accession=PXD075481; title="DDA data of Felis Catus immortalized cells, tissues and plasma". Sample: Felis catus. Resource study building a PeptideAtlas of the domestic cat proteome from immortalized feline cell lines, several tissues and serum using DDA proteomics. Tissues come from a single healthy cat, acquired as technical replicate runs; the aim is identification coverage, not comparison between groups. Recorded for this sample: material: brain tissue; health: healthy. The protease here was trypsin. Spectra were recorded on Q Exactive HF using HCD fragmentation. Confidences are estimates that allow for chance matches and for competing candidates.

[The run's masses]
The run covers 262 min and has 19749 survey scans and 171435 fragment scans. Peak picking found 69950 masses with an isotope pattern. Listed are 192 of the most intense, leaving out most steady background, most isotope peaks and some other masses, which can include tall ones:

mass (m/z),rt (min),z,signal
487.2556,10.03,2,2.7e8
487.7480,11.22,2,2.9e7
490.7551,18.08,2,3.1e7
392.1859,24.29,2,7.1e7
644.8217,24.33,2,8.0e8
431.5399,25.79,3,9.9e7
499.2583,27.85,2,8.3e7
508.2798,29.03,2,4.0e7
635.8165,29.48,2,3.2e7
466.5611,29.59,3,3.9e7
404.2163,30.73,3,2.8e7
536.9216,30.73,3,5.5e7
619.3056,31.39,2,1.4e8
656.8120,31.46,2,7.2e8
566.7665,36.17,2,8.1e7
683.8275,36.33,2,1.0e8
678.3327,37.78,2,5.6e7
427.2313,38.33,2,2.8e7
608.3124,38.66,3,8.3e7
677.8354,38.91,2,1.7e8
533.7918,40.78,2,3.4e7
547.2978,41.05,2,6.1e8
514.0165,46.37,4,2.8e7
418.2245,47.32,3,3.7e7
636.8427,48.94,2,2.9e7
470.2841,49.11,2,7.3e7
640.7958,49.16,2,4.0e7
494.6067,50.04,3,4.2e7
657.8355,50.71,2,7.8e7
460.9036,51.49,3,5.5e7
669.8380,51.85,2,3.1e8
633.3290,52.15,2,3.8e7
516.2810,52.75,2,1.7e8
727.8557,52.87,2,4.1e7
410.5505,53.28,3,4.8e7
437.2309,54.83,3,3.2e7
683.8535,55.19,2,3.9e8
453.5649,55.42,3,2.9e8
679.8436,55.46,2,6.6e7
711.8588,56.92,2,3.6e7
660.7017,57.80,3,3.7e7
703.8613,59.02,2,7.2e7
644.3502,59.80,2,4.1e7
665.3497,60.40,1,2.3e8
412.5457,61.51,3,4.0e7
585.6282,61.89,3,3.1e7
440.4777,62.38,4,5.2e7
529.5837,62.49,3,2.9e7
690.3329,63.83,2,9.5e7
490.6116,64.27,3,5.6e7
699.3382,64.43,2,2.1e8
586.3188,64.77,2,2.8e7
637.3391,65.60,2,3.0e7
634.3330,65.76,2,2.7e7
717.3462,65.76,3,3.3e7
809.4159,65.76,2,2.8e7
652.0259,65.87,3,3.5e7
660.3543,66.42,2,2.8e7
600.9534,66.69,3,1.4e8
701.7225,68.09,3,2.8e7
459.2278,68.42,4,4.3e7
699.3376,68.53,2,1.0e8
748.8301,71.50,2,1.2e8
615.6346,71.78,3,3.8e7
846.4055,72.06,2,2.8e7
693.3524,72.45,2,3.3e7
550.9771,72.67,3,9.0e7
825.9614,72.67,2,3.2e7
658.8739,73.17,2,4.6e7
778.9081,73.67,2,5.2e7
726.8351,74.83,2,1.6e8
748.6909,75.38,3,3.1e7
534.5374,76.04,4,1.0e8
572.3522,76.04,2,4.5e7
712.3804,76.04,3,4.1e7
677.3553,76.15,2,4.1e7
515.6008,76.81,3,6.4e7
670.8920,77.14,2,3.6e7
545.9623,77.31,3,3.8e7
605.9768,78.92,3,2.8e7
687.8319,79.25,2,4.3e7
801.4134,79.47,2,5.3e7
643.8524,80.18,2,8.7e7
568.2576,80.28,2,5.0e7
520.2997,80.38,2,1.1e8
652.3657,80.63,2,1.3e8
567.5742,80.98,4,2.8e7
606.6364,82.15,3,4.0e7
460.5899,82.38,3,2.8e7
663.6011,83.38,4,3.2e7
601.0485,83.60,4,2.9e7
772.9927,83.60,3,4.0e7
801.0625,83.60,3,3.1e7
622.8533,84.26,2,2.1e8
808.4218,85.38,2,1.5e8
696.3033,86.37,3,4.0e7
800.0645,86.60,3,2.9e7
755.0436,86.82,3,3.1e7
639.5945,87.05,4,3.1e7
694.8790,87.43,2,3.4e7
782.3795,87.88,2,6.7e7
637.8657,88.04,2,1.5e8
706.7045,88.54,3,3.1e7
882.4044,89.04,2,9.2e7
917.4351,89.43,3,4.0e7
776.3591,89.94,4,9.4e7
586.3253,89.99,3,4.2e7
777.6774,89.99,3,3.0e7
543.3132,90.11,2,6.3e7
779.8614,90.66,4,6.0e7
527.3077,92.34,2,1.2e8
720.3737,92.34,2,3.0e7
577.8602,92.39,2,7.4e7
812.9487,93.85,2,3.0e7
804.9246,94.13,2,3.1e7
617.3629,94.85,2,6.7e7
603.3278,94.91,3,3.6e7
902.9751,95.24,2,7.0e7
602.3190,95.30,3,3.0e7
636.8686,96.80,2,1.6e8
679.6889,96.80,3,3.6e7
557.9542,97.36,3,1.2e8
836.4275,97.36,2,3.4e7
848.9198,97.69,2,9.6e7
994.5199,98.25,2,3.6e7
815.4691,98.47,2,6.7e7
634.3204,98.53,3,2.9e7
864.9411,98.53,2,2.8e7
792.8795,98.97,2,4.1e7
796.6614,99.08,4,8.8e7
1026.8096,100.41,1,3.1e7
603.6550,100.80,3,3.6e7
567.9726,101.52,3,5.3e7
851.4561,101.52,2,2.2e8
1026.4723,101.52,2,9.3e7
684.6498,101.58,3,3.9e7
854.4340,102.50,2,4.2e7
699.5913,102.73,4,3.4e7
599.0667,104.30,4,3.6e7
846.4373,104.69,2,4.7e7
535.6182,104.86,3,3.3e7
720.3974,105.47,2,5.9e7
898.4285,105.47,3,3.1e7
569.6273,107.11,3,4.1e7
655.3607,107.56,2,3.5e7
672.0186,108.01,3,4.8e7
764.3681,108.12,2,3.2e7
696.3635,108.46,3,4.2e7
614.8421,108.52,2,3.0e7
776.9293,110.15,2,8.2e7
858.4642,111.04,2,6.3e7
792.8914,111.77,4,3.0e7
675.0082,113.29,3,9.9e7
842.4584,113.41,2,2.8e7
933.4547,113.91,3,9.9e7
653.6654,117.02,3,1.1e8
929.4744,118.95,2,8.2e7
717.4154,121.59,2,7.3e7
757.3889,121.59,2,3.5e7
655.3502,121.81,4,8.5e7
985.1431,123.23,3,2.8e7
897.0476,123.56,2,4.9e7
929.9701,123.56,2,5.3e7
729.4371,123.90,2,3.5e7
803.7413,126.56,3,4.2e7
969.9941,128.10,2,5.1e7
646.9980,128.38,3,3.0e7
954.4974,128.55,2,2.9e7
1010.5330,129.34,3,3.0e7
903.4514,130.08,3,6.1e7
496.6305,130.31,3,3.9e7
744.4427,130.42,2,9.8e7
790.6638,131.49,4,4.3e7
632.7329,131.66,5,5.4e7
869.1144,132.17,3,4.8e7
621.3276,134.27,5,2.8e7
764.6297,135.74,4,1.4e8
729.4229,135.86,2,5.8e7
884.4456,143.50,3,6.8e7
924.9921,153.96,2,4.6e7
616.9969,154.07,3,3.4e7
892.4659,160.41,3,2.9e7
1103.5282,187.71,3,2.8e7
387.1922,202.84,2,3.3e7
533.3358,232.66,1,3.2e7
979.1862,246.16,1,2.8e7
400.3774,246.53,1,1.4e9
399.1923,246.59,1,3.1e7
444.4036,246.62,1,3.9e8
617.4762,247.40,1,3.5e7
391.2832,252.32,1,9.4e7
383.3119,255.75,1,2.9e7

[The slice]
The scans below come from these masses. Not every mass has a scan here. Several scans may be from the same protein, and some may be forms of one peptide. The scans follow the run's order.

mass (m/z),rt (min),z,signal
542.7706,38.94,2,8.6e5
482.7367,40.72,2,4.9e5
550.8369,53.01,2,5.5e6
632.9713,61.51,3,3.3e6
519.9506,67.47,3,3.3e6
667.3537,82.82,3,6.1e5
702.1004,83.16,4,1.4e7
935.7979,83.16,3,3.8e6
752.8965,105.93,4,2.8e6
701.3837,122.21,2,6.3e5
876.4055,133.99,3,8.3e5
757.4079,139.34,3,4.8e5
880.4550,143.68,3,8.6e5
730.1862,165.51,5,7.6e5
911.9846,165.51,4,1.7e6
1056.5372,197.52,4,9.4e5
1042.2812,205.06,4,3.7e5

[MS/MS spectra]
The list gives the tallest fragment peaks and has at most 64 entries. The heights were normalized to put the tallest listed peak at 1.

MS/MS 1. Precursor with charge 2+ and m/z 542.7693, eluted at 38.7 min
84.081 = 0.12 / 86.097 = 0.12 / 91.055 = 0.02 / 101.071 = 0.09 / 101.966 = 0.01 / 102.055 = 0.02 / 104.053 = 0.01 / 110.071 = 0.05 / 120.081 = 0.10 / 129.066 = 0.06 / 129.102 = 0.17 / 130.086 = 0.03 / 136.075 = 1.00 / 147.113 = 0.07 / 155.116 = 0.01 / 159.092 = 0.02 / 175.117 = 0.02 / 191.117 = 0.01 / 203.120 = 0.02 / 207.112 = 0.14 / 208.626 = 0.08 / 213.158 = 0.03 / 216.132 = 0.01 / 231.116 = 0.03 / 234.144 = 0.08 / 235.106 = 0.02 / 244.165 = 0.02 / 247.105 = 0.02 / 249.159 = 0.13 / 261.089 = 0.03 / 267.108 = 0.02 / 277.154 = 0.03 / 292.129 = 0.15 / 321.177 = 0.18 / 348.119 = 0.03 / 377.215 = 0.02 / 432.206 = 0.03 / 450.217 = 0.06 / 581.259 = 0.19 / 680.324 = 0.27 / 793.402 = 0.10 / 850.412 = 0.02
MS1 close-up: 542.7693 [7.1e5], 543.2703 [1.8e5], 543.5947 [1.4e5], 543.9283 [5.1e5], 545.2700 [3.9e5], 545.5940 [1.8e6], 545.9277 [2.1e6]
Potential peptides:
  GAYLVMESSK - very high, 99%
Peak labels: 136.075 is imm(Y) | 680.324 is y6+ | 581.259 is y5+ | 321.177 is y3+ | 129.102 is y1-H2O+ | 292.129 is b3+ | 207.112 is internal AY-CO | 249.159 is internal YL-CO | 86.097 is imm(L/I) | 84.081 is imm(K-NH3) | 101.071 is a2+ | 234.144 is y2+ | 147.113 is y1+ | 450.217 is y4+ | 129.066 is b2+ | 277.154 is internal YL | 213.158 is internal LV | 432.206 is y4-H2O+ | 130.086 is y1-NH3+ | 261.089 is internal ME | 231.116 is internal VM | 348.119 is internal MES | 235.106 is internal AY | 203.120 is internal VM-CO | 102.055 is imm(E) | 216.132 is y2-H2O+ | 104.053 is imm(M)

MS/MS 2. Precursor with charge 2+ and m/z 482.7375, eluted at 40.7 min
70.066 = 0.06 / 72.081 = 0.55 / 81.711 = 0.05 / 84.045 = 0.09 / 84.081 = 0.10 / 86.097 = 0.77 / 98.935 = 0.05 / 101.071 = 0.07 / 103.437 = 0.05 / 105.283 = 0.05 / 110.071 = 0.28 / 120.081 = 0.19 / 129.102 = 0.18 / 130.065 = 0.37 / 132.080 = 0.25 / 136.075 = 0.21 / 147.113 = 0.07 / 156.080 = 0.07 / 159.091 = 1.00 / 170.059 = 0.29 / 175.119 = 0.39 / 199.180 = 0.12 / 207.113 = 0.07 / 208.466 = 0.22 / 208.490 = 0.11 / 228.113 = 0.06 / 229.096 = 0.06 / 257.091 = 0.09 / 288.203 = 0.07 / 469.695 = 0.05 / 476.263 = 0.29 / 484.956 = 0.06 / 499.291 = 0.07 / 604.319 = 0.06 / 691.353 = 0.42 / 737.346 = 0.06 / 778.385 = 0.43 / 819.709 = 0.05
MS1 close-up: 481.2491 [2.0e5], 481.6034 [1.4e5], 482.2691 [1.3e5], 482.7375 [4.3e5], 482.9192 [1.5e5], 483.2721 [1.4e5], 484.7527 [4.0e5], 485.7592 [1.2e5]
Potential peptides:
  WSSQGMLR - very high, 99%
Peak labels: 159.091 is imm(W) | 86.097 is imm(L/I) | 778.385 is y7+ | 691.353 is y6+ | 175.119 is y1+ | 476.263 is y4+ | 84.045 is imm(Q-NH3) | 288.203 is y2+ | 101.071 is imm(Q) | 604.319 is y5+

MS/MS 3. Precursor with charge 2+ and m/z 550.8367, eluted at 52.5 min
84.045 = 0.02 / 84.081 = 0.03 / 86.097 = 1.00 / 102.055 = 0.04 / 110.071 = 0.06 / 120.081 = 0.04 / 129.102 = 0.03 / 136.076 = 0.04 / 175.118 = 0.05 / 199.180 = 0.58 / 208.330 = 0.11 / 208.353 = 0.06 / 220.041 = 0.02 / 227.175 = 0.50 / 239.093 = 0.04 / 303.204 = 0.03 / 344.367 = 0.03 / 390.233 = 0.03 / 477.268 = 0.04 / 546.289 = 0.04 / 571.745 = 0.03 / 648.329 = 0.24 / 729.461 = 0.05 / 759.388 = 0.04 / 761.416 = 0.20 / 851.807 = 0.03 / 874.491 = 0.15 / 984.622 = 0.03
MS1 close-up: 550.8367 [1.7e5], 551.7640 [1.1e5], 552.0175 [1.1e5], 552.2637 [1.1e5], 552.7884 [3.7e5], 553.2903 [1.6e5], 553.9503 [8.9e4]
Potential peptides:
  LLLIGNSSVGK - very low, 35%
  LLIIGNSSVGK - very low, 30%
  ILIIGNSSVGK - very low, 30%
Peak labels under the best match: 86.097 is imm(L/I) | 199.180 is a2+ | 227.175 is b2+ | 648.329 is y7+ | 761.416 is y8+ | 874.491 is y9+ | 477.268 is y5+ | 129.102 is y1-H2O+ | 303.204 is y3+ | 390.233 is y4+ | 84.081 is imm(K-NH3)

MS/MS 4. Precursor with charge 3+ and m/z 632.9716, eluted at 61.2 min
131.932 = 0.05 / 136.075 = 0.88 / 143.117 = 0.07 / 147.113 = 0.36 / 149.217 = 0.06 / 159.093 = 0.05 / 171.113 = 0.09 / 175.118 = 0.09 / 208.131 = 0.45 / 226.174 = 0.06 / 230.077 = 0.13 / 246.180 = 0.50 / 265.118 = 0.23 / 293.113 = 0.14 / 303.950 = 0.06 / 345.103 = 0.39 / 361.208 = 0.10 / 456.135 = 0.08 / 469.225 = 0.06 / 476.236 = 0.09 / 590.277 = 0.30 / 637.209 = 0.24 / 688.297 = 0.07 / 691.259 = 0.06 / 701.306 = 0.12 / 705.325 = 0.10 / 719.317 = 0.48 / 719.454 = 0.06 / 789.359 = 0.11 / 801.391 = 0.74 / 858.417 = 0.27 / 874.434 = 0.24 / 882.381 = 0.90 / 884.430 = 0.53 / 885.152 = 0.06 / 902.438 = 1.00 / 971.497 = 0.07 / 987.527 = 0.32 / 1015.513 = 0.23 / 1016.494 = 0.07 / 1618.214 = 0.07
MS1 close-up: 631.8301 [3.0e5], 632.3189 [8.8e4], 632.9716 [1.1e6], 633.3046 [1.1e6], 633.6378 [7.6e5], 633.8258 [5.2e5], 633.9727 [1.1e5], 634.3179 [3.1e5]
Potential peptides:
  LGLMRDDTIYENDDVK - very high, 99%
Peak labels: 902.438 is b8+ | 882.381 is y7+ | 136.075 is imm(Y) | 801.391 is b7+ | 884.430 is b8-H2O+ | 246.180 is y2+ | 719.317 is y6+ | 345.103 is internal NDD | 147.113 is y1+ | 987.527 is a9+ | 590.277 is y5+ | 265.118 is internal YE-CO | 1015.513 is b9+ | 293.113 is internal YE | 230.077 is internal ND | 701.306 is y6-H2O+ | 361.208 is y3+ | 171.113 is b2+ | 476.236 is y4+ | 143.117 is a2+

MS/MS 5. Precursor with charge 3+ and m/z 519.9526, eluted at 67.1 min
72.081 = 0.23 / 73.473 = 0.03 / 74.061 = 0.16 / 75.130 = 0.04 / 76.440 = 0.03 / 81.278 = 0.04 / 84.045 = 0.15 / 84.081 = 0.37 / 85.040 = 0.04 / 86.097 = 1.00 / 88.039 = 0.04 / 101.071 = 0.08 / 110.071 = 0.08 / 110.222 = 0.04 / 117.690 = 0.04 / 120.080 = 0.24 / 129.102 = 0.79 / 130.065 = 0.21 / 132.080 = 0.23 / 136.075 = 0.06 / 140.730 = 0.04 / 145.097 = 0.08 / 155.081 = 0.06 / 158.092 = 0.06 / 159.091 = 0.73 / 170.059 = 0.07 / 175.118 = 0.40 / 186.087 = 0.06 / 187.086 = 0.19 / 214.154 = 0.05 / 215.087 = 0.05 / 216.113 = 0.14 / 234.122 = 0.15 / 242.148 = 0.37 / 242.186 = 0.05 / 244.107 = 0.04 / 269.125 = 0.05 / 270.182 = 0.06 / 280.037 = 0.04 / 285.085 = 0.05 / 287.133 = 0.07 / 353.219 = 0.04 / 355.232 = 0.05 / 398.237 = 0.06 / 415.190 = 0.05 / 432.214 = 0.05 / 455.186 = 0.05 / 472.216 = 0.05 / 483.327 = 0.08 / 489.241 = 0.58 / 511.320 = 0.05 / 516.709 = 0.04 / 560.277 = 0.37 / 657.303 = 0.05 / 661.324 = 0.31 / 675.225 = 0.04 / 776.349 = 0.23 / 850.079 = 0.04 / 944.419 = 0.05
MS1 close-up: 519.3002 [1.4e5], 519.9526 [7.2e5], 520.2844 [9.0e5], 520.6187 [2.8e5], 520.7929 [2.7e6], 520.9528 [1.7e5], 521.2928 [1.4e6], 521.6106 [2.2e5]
Potential peptides:
  IKLQIWDTAGQER - moderate, 70%
  IKIQLWDTAGQER - very low, 15%
  IKLQLWDTAGQER - very low, 15%
Peak labels under the best match: 86.097 is imm(L/I) | 159.091 is imm(W) | 489.241 is y4+ | 175.118 is y1+ | 84.081 is imm(K-NH3) | 560.277 is y5+ | 242.148 is internal LQ | 661.324 is y6+ | 776.349 is y7+ | 74.061 is imm(T) | 84.045 is imm(E-H2O) | 483.327 is b4+ | 101.071 is imm(Q) | 287.133 is y2-NH3+ | 158.092 is y1-NH3+ | 186.087 is internal GQ | 214.154 is internal LQ-CO | 355.232 is internal LQI | 472.216 is y4-NH3+ | 944.419 is y8-H2O+ | 242.186 is b2+ | 415.190 is y3-NH3+ | 88.039 is imm(D)

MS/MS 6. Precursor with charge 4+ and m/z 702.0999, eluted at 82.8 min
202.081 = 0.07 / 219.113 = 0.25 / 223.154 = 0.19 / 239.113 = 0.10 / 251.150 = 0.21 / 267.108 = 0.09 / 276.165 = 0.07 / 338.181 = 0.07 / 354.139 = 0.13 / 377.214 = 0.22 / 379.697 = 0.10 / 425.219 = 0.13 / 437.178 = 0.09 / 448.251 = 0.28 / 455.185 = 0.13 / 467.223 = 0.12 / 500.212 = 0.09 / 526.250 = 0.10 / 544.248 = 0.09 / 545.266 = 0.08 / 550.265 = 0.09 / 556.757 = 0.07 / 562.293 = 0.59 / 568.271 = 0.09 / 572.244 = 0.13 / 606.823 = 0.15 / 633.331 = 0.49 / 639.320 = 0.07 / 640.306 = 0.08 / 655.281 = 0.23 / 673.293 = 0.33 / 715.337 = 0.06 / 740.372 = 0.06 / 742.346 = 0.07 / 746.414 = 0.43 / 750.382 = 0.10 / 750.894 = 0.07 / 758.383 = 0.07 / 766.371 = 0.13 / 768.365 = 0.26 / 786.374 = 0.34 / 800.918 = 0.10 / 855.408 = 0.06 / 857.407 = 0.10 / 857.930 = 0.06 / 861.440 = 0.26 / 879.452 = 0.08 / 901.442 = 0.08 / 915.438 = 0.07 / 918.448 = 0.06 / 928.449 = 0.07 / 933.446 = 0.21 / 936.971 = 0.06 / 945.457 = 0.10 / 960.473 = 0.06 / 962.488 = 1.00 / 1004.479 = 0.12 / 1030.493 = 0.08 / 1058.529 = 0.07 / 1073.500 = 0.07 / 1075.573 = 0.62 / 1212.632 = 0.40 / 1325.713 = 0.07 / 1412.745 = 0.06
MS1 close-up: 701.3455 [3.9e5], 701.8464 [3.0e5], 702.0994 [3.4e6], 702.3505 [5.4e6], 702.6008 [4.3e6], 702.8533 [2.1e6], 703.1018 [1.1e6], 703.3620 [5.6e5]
Potential peptides:
  FASEHTIFASNTSSLHITDIANATTR - very high, 99%
Peak labels: 962.488 is y9+ | 1075.573 is y10+ | 562.293 is y5+ | 633.331 is y6+ | 746.414 is y7+ | 1212.632 is y11+ | 786.374 is b7+ | 673.293 is b6+ | 448.251 is y4+ | 861.440 is y8+ | 768.365 is b7-H2O+ | 219.113 is b2+ | 655.281 is b6-H2O+ | 377.214 is y3+ | 251.150 is internal LH | 933.446 is b8+ | 223.154 is internal LH-CO | 606.823 is y11++ | 572.244 is b5+ | 455.185 is internal SEHT | 354.139 is internal SEH | 467.223 is b8++ | 1004.479 is b9+ | 239.113 is internal HT | 800.918 is y15++ | 945.457 is y9-NH3+ | 267.108 is internal EH | 544.248 is a5+ | 545.266 is y5-NH3+ | 1030.493 is b19++ | 338.181 is internal SLH | 1325.713 is y12+ | 758.383 is a7+ | 928.449 is y18-NH3++ | 1073.500 is b10-H2O+ | 915.438 is b8-H2O+ | 202.081 is internal SN | 276.165 is y2+ | 857.930 is y16++ | 936.971 is y18++ | 1412.745 is y13+

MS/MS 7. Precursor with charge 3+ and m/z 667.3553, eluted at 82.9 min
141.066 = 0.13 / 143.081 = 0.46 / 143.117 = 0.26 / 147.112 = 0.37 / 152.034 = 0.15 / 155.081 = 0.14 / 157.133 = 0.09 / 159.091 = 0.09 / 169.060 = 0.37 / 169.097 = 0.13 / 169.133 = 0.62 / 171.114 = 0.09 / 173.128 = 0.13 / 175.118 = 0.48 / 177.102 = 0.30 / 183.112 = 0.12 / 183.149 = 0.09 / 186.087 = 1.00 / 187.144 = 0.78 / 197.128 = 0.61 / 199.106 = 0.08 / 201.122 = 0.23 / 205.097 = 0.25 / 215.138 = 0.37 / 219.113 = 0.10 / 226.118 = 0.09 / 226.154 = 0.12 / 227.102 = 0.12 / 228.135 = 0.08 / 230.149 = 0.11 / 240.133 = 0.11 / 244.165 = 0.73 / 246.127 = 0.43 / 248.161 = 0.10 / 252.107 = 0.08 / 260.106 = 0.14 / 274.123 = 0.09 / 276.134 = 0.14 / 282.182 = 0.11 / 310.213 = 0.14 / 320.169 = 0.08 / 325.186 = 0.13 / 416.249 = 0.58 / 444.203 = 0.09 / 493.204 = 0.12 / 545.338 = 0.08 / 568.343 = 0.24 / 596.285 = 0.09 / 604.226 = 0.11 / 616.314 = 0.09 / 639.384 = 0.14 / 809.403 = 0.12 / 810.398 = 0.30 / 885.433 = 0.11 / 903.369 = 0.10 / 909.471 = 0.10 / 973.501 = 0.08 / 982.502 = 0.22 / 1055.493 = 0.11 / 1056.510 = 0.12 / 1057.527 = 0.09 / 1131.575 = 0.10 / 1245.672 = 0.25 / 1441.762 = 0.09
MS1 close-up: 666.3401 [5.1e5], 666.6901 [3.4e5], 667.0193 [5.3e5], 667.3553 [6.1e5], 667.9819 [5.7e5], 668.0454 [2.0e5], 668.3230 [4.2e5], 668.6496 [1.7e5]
Potential peptides: not identified

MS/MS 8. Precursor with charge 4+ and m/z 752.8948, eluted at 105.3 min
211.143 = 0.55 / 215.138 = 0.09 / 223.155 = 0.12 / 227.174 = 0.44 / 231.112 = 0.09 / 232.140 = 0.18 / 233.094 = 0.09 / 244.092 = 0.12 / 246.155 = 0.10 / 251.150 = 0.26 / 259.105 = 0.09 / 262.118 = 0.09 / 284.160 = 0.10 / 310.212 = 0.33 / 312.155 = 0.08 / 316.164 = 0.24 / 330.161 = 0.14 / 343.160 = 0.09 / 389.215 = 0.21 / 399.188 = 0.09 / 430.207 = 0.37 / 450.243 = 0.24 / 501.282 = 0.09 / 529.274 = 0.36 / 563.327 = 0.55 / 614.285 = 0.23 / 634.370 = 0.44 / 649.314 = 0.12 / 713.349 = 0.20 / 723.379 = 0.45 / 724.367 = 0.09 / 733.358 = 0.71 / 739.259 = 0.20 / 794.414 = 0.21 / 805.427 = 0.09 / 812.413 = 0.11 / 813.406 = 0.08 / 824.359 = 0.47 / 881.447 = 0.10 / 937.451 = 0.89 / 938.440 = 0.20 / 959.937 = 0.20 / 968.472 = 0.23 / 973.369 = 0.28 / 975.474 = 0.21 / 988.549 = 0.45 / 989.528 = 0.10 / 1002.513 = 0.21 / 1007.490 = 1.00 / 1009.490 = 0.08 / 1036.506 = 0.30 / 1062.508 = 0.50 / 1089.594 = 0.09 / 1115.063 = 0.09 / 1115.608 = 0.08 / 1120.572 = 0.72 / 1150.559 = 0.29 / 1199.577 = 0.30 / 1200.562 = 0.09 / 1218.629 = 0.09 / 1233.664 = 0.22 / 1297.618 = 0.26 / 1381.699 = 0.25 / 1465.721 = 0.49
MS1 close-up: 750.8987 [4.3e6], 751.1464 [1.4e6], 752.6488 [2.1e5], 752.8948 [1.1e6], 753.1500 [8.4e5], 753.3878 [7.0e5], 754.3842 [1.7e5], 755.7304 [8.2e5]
Potential peptides:
  ILVGNSPVPIVFENTDLHSYVVMNHGR selected as M+1 - moderate, 80%
  ILVGN[+0.9840]SPVPIVFENTDLHSYVVMNHGR - very low, 5%
Peak labels under the best match: 1062.508 is y9+ | 227.174 is b2+ | 1199.577 is y10+ | 614.285 is y5+ | 975.474 is y8+ | 713.349 is y6+ | 959.937 is y16++ | 232.140 is y2+ | 812.413 is y7+ | 724.367 is y26++++ | 1009.490 is y17++

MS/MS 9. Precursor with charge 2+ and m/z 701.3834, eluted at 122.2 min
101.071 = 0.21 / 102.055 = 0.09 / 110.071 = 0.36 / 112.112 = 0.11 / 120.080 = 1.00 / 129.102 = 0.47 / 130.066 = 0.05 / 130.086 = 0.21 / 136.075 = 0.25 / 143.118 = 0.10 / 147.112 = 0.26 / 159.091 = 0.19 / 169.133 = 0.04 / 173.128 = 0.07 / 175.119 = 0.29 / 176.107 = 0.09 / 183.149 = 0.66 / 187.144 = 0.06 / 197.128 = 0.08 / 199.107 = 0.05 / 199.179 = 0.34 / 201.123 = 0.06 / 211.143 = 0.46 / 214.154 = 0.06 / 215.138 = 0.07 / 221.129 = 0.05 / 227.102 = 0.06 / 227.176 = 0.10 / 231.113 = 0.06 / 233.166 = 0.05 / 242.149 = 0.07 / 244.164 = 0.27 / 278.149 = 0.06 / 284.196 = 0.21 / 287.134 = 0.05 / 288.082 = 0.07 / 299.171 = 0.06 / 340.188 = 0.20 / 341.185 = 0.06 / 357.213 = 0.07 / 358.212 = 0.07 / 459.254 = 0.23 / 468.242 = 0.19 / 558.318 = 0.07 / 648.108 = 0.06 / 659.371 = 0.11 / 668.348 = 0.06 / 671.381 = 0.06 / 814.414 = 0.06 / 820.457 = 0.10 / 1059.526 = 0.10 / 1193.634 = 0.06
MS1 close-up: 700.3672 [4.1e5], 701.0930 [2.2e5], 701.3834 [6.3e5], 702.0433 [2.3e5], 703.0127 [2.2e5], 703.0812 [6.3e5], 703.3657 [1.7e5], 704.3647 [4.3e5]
Potential peptides:
  LQPEFKTTVNPK - moderate, 80%
Peak labels: 120.080 is imm(F) | 129.102 is y1-H2O+ | 244.164 is y2+ | 147.112 is y1+ | 459.254 is y8-NH3++ | 130.086 is y1-NH3+ | 101.071 is imm(Q) | 468.242 is b4+ | 659.371 is y6+ | 102.055 is imm(E) | 242.149 is b2+ | 358.212 is y3+ | 558.318 is y5+ | 341.185 is y3-NH3+ | 214.154 is a2+

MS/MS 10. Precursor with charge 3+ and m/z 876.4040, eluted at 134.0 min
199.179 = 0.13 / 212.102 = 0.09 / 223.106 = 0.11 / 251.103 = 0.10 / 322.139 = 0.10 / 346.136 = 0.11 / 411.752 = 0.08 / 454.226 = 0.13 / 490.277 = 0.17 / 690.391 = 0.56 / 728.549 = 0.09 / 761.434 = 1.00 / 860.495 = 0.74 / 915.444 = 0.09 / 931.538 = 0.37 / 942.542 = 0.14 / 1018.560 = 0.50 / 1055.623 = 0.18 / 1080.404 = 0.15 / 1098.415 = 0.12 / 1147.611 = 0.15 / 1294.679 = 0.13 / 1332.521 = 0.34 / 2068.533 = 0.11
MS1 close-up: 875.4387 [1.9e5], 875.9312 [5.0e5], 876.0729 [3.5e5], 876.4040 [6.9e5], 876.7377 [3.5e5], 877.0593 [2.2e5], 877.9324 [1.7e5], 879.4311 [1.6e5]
Potential peptides:
  YNYHSDSSGSYAFESAVATVMALR selected as M+1 - high, 90%
Peak labels: 761.434 is y7+ | 860.495 is y8+ | 690.391 is y6+ | 1018.560 is y10+ | 931.538 is y9+ | 1332.521 is b12+ | 490.277 is y4+ | 1147.611 is y11+ | 1080.404 is b10-H2O+ | 1294.679 is y12+ | 1098.415 is b10+ | 223.106 is internal SY-CO | 251.103 is internal SY | 322.139 is internal SYA | 915.444 is y18-NH3++

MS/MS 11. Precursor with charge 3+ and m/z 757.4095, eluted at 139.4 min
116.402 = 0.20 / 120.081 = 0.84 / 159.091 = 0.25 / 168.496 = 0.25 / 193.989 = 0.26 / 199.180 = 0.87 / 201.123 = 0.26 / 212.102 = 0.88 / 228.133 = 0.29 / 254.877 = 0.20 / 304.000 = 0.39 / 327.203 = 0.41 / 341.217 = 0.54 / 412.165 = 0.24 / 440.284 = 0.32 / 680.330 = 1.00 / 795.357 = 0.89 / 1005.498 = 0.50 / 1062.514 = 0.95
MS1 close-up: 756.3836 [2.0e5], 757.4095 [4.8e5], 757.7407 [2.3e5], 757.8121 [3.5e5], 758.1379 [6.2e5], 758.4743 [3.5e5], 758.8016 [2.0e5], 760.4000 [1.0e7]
Potential peptides:
  ILNLVLPNMSLGPIDSSMLSR - high, 90%
Peak labels: 680.330 is y6+ | 1062.514 is y10+ | 795.357 is y7+ | 212.102 is internal PN | 199.180 is a2+ | 341.217 is b3+ | 1005.498 is y9+ | 440.284 is internal LNLV | 228.133 is internal LN | 201.123 is internal SL

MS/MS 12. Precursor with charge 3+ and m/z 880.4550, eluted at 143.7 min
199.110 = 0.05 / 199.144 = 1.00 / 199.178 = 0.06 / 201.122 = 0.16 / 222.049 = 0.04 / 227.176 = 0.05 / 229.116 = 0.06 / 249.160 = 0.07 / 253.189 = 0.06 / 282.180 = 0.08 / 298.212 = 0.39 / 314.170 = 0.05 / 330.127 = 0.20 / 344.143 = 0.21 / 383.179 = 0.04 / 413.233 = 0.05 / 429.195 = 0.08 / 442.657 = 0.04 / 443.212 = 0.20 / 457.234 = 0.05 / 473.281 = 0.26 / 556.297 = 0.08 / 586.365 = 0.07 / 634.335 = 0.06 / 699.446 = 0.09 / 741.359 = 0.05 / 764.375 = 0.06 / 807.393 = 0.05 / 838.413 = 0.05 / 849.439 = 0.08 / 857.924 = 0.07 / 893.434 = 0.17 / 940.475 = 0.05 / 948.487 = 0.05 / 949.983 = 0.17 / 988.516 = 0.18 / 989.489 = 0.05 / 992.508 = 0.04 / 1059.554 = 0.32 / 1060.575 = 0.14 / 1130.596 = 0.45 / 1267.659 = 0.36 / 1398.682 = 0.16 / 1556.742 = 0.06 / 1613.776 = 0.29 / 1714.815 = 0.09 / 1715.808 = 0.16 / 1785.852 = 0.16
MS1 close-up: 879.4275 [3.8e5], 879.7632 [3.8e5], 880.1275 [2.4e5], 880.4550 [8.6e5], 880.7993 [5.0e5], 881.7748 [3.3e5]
Potential peptides: unassigned

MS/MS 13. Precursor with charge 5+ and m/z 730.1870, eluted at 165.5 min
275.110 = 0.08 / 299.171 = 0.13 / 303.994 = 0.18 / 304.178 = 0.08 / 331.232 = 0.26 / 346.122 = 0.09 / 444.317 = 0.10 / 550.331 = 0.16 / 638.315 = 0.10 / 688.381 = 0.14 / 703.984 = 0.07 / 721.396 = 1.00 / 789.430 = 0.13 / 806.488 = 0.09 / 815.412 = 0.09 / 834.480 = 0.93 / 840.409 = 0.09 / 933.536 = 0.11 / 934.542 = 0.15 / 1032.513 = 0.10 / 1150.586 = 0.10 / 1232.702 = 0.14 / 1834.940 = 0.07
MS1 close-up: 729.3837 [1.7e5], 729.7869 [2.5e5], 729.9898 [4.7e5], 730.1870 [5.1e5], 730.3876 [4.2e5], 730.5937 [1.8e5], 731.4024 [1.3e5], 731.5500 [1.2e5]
Potential peptides:
  HVTVIGGGLMGAGIAQVAAATGHTVMLVDQTEDILAK selected as M+2 - moderate, 80%
  HVTVIGGGLMGAGIAQ[+0.9840]VAAATGHTVMLVDQTEDILAK selected as M+1 - very low, 10%
Peak labels under the best match: 721.396 is b8+ | 834.480 is b9+ | 331.232 is y3+ | 550.331 is b5+ | 688.381 is y6+ | 299.171 is internal AQV | 789.430 is y7+ | 1150.586 is b13+ | 1032.513 is y9+ | 444.317 is y4+ | 346.122 is internal TED | 806.488 is a9+ | 304.178 is b6++

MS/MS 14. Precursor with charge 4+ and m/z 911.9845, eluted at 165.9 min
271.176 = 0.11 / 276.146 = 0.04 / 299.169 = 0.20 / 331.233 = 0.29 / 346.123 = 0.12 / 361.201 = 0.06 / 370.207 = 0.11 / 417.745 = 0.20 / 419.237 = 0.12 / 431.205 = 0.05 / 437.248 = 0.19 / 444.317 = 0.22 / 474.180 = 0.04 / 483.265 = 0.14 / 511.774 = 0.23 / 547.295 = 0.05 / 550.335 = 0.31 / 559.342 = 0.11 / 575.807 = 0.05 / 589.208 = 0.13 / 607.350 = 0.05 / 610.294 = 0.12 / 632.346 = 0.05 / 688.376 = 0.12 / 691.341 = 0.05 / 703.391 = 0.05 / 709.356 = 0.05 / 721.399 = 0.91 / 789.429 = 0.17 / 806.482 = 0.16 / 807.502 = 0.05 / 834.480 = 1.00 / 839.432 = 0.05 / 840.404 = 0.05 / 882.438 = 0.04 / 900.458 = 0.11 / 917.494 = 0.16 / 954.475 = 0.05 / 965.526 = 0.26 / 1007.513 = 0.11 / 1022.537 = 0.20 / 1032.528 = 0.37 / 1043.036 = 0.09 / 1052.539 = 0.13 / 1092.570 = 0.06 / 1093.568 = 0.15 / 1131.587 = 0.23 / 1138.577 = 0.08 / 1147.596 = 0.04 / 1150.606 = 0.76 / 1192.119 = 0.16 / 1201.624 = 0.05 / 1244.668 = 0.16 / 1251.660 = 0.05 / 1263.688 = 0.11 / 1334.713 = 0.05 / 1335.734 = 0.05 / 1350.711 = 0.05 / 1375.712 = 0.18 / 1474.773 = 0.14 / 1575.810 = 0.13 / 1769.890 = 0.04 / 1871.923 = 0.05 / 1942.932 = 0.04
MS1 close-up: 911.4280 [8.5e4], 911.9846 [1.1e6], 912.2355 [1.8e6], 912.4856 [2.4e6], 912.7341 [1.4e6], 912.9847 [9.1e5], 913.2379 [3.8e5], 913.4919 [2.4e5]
Potential peptides:
  HVTVIGGGLMGAGIAQVAAATGHTVMLVDQTEDILAK - very high, 99%
Peak labels: 834.480 is b9+ | 721.399 is b8+ | 1150.606 is b13+ | 1032.528 is y9+ | 550.335 is b5+ | 331.233 is y3+ | 965.526 is b10+ | 511.774 is b11++ | 1131.587 is y10+ | 444.317 is y4+ | 1022.537 is b11+ | 299.169 is internal AQV | 417.745 is b9++ | 437.248 is b4+ | 1375.712 is y12+ | 789.429 is y7+ | 806.482 is a9+ | 1192.119 is b26-H2O++ | 917.494 is y8+ | 1244.668 is y11+ | 1093.568 is b12+ | 1474.773 is y13+ | 483.265 is b10++ | 1575.810 is y14+ | 688.376 is y6+ | 346.123 is internal TED | 419.237 is b4-H2O+ | 559.342 is y5+ | 900.458 is y8-NH3+ | 1263.688 is b14+ | 271.176 is y5-H2O++ | 370.207 is internal GIAQ | 361.201 is b8++ | 1334.713 is b15+ | 607.350 is b6+ | 703.391 is b8-H2O+ | 575.807 is b13++ | 547.295 is b12++ | 632.346 is b14++ | 474.180 is internal DQTE | 1147.596 is y22-NH3++ | 1769.890 is y16+

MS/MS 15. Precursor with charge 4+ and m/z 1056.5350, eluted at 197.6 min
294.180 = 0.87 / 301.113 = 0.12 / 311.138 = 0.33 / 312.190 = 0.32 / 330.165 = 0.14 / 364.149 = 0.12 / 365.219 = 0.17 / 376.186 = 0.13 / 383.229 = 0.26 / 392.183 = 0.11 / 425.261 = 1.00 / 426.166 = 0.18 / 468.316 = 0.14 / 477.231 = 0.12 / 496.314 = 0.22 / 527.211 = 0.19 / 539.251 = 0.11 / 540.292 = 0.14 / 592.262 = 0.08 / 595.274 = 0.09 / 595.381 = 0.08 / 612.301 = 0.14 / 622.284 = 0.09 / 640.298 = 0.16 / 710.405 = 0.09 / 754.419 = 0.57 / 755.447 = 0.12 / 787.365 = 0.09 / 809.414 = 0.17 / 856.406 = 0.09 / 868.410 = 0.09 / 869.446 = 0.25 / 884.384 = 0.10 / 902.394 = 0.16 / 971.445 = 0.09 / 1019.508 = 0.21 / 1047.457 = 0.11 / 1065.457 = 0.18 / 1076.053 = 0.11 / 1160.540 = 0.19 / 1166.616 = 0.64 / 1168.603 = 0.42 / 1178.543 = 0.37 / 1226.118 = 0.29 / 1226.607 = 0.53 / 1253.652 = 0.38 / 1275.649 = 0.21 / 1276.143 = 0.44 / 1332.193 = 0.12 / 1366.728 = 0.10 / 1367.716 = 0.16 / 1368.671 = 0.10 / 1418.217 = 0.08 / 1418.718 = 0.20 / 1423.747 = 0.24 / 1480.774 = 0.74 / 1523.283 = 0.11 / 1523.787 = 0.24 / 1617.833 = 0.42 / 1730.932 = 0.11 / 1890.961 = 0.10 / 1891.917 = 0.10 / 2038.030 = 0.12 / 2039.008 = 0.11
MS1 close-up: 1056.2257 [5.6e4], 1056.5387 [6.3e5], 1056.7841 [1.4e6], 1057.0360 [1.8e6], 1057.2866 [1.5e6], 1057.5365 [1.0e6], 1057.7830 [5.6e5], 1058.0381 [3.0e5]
Potential peptides:
  YFTDLFDYLPLTALVDGQIFC[+57.0215]LHGGLSPSIDTLDHIR - very high, 99%
Peak labels: 425.261 is y3+ | 294.180 is internal PLT-H2O | 1480.774 is y14+ | 1166.616 is y10+ | 754.419 is y6+ | 1276.143 is y23++ 13C | 1617.833 is y15+ | 1168.603 is y21++ | 1253.652 is y11+ | 1178.543 is b9+ | 311.138 is b2+ | 312.190 is internal PLT | 1226.118 is y22++ | 383.229 is internal PLTA | 869.446 is y7+ | 1423.747 is y13+ | 1523.787 is y28++ 13C | 496.314 is internal PLTAL | 1275.649 is y23++ | 1019.508 is y18++ | 1418.718 is y26++ 13C | 1160.540 is b9-H2O+ | 527.211 is b4+ | 1065.457 is b8+ | 426.166 is internal FDY | 809.414 is y15++ | 640.298 is b5+ | 1367.716 is y25++ | 902.394 is b7+ | 330.165 is internal TDL | 540.292 is y4+ | 612.301 is a5+ | 376.186 is internal DLF | 1332.193 is y24++ | 477.231 is internal FTDL | 364.149 is internal FTD | 301.113 is internal DGQ | 2038.030 is y18+ | 539.251 is internal LFDY | 392.183 is internal DYL | 1047.457 is b8-H2O+ | 1730.932 is y16+ | 1523.283 is y28++ | 1076.053 is y19++ | 1366.728 is y12+ | 1890.961 is y17+ | 884.384 is b7-H2O+ | 787.365 is b6+ | 622.284 is b5-H2O+ | 595.381 is internal PLTALV | 1418.217 is y26++

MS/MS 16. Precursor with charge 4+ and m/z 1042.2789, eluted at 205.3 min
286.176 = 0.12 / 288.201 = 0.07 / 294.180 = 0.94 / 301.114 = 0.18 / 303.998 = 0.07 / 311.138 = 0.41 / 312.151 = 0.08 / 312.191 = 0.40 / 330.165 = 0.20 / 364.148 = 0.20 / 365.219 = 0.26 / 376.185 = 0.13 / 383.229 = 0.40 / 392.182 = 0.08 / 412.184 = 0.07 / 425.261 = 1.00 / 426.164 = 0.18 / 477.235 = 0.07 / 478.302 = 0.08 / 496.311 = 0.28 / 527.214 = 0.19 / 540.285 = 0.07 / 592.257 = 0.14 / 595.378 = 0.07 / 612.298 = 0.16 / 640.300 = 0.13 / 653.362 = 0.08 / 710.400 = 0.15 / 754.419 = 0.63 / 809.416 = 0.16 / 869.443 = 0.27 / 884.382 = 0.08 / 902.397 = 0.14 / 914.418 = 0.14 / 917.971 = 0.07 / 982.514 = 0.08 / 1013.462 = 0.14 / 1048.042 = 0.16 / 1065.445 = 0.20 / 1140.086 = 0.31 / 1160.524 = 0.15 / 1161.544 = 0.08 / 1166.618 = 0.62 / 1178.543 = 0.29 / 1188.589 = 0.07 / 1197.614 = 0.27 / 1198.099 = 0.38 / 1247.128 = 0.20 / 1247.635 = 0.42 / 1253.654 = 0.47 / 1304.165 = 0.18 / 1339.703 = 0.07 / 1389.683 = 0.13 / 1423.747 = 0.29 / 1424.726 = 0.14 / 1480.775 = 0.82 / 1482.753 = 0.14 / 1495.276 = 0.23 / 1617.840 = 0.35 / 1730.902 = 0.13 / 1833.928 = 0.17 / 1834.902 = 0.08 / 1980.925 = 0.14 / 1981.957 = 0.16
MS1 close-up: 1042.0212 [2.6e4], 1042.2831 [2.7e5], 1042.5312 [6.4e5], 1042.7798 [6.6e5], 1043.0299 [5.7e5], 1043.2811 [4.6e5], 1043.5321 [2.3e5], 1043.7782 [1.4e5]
Compared with scan 15, the neutral mass is about 57.02 Da lighter. Shared peaks include scan 15's y7+, y10+, y11+, y13+, y14+, y15+, y15++ and y16+. Moved by the same mass, divided by the ion's charge: scan 15's y17+ to 1833.928, y21++ to 1140.086, y22++ to 1197.614, y23++ to 1247.128.
Potential peptides:
  YFTDLFDYLPLTALVDGQIFCLHGGLSPSIDTLDHIR - very high, 99%
Peak labels: 425.261 is y3+ | 294.180 is internal PLT-H2O | 1480.775 is y14+ | 754.419 is y6+ | 1166.618 is y10+ | 1253.654 is y11+ | 1247.635 is y23++ 13C | 311.138 is b2+ | 383.229 is internal PLTA | 312.191 is internal PLT | 1617.840 is y15+ | 1140.086 is y21++ | 1423.747 is y13+ | 1178.543 is b9+ | 496.311 is internal PLTAL | 869.443 is y7+ | 1197.614 is y22++ | 1247.128 is y23++ | 330.165 is internal TDL | 1065.445 is b8+ | 364.148 is internal FTD | 527.214 is b4+ | 426.164 is internal FDY | 301.114 is internal DGQ | 1833.928 is y17+ | 612.298 is a5+ | 809.416 is y15++ | 1160.524 is b9-H2O+ | 902.397 is b7+ | 640.300 is b5+ | 376.185 is internal DLF | 1730.902 is y16+ | 286.176 is internal LTA | 653.362 is y5+ | 884.382 is b7-H2O+ | 392.182 is internal DYL | 982.514 is y8+ | 595.378 is internal PLTALV | 540.285 is y4+ | 412.184 is b3+ | 1188.589 is y22-H2O++ | 288.201 is y2+ | 477.235 is internal FTDL

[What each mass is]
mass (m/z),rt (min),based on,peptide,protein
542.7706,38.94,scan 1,GAYLVMESSK,MGLL
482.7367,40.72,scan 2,WSSQGMLR,HSPA12B
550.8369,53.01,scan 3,LLLIGNSSVGK (I or L uncertain),RAB3A
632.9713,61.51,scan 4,LGLMRDDTIYENDDVK,UQCRB
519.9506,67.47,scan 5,IKLQIWDTAGQER (I or L uncertain),RAB3A
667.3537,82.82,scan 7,unlabelled,-
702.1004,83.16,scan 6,FASEHTIFASNTSSLHITDIANATTR,HADH
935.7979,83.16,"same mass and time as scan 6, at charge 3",FASEHTIFASNTSSLHITDIANATTR,HADH
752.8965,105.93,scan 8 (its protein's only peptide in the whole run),ILVGNSPVPIVFENTDLHSYVVMNHGR selected as M+1 (uncertain),NID1 (rests on one peptide)
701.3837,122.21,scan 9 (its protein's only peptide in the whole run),LQPEFKTTVNPK (uncertain),"DNAI3, if the peptide is right (rests on one peptide)"
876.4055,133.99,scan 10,YNYHSDSSGSYAFESAVATVMALR selected as M+1,AARS1
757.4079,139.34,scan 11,ILNLVLPNMSLGPIDSSMLSR,MGLL
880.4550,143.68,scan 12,unlabelled,-
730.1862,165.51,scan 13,HVTVIGGGLMGAGIAQVAAATGHTVMLVDQTEDILAK selected as M+2 (uncertain),HADH
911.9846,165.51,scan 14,HVTVIGGGLMGAGIAQVAAATGHTVMLVDQTEDILAK,HADH
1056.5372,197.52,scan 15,YFTDLFDYLPLTALVDGQIFC[+57.0215]LHGGLSPSIDTLDHIR,PPP2CA
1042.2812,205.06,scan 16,YFTDLFDYLPLTALVDGQIFCLHGGLSPSIDTLDHIR,PPP2CA

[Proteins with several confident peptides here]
- Scans 1 and 11: 2 peptides of Serine aminopeptidase S33 domain-containing protein (MGLL, A0ABI7WSU9). These scans cover residues 232-252 and 312-321 of its 368 residues.
- Scans 3 and 5: 2 peptides of Ras-related protein Rab-3 (RAB3A, A0ABI8ASV4). These scans cover residues 25-35 and 71-83 of its 220 residues.
- Scans 6, 13 and 14: 2 peptides of 3-hydroxyacyl-CoA dehydrogenase (HADH, A0ABI7YC58). These scans cover residues 29-65 and 137-162 of its 314 residues.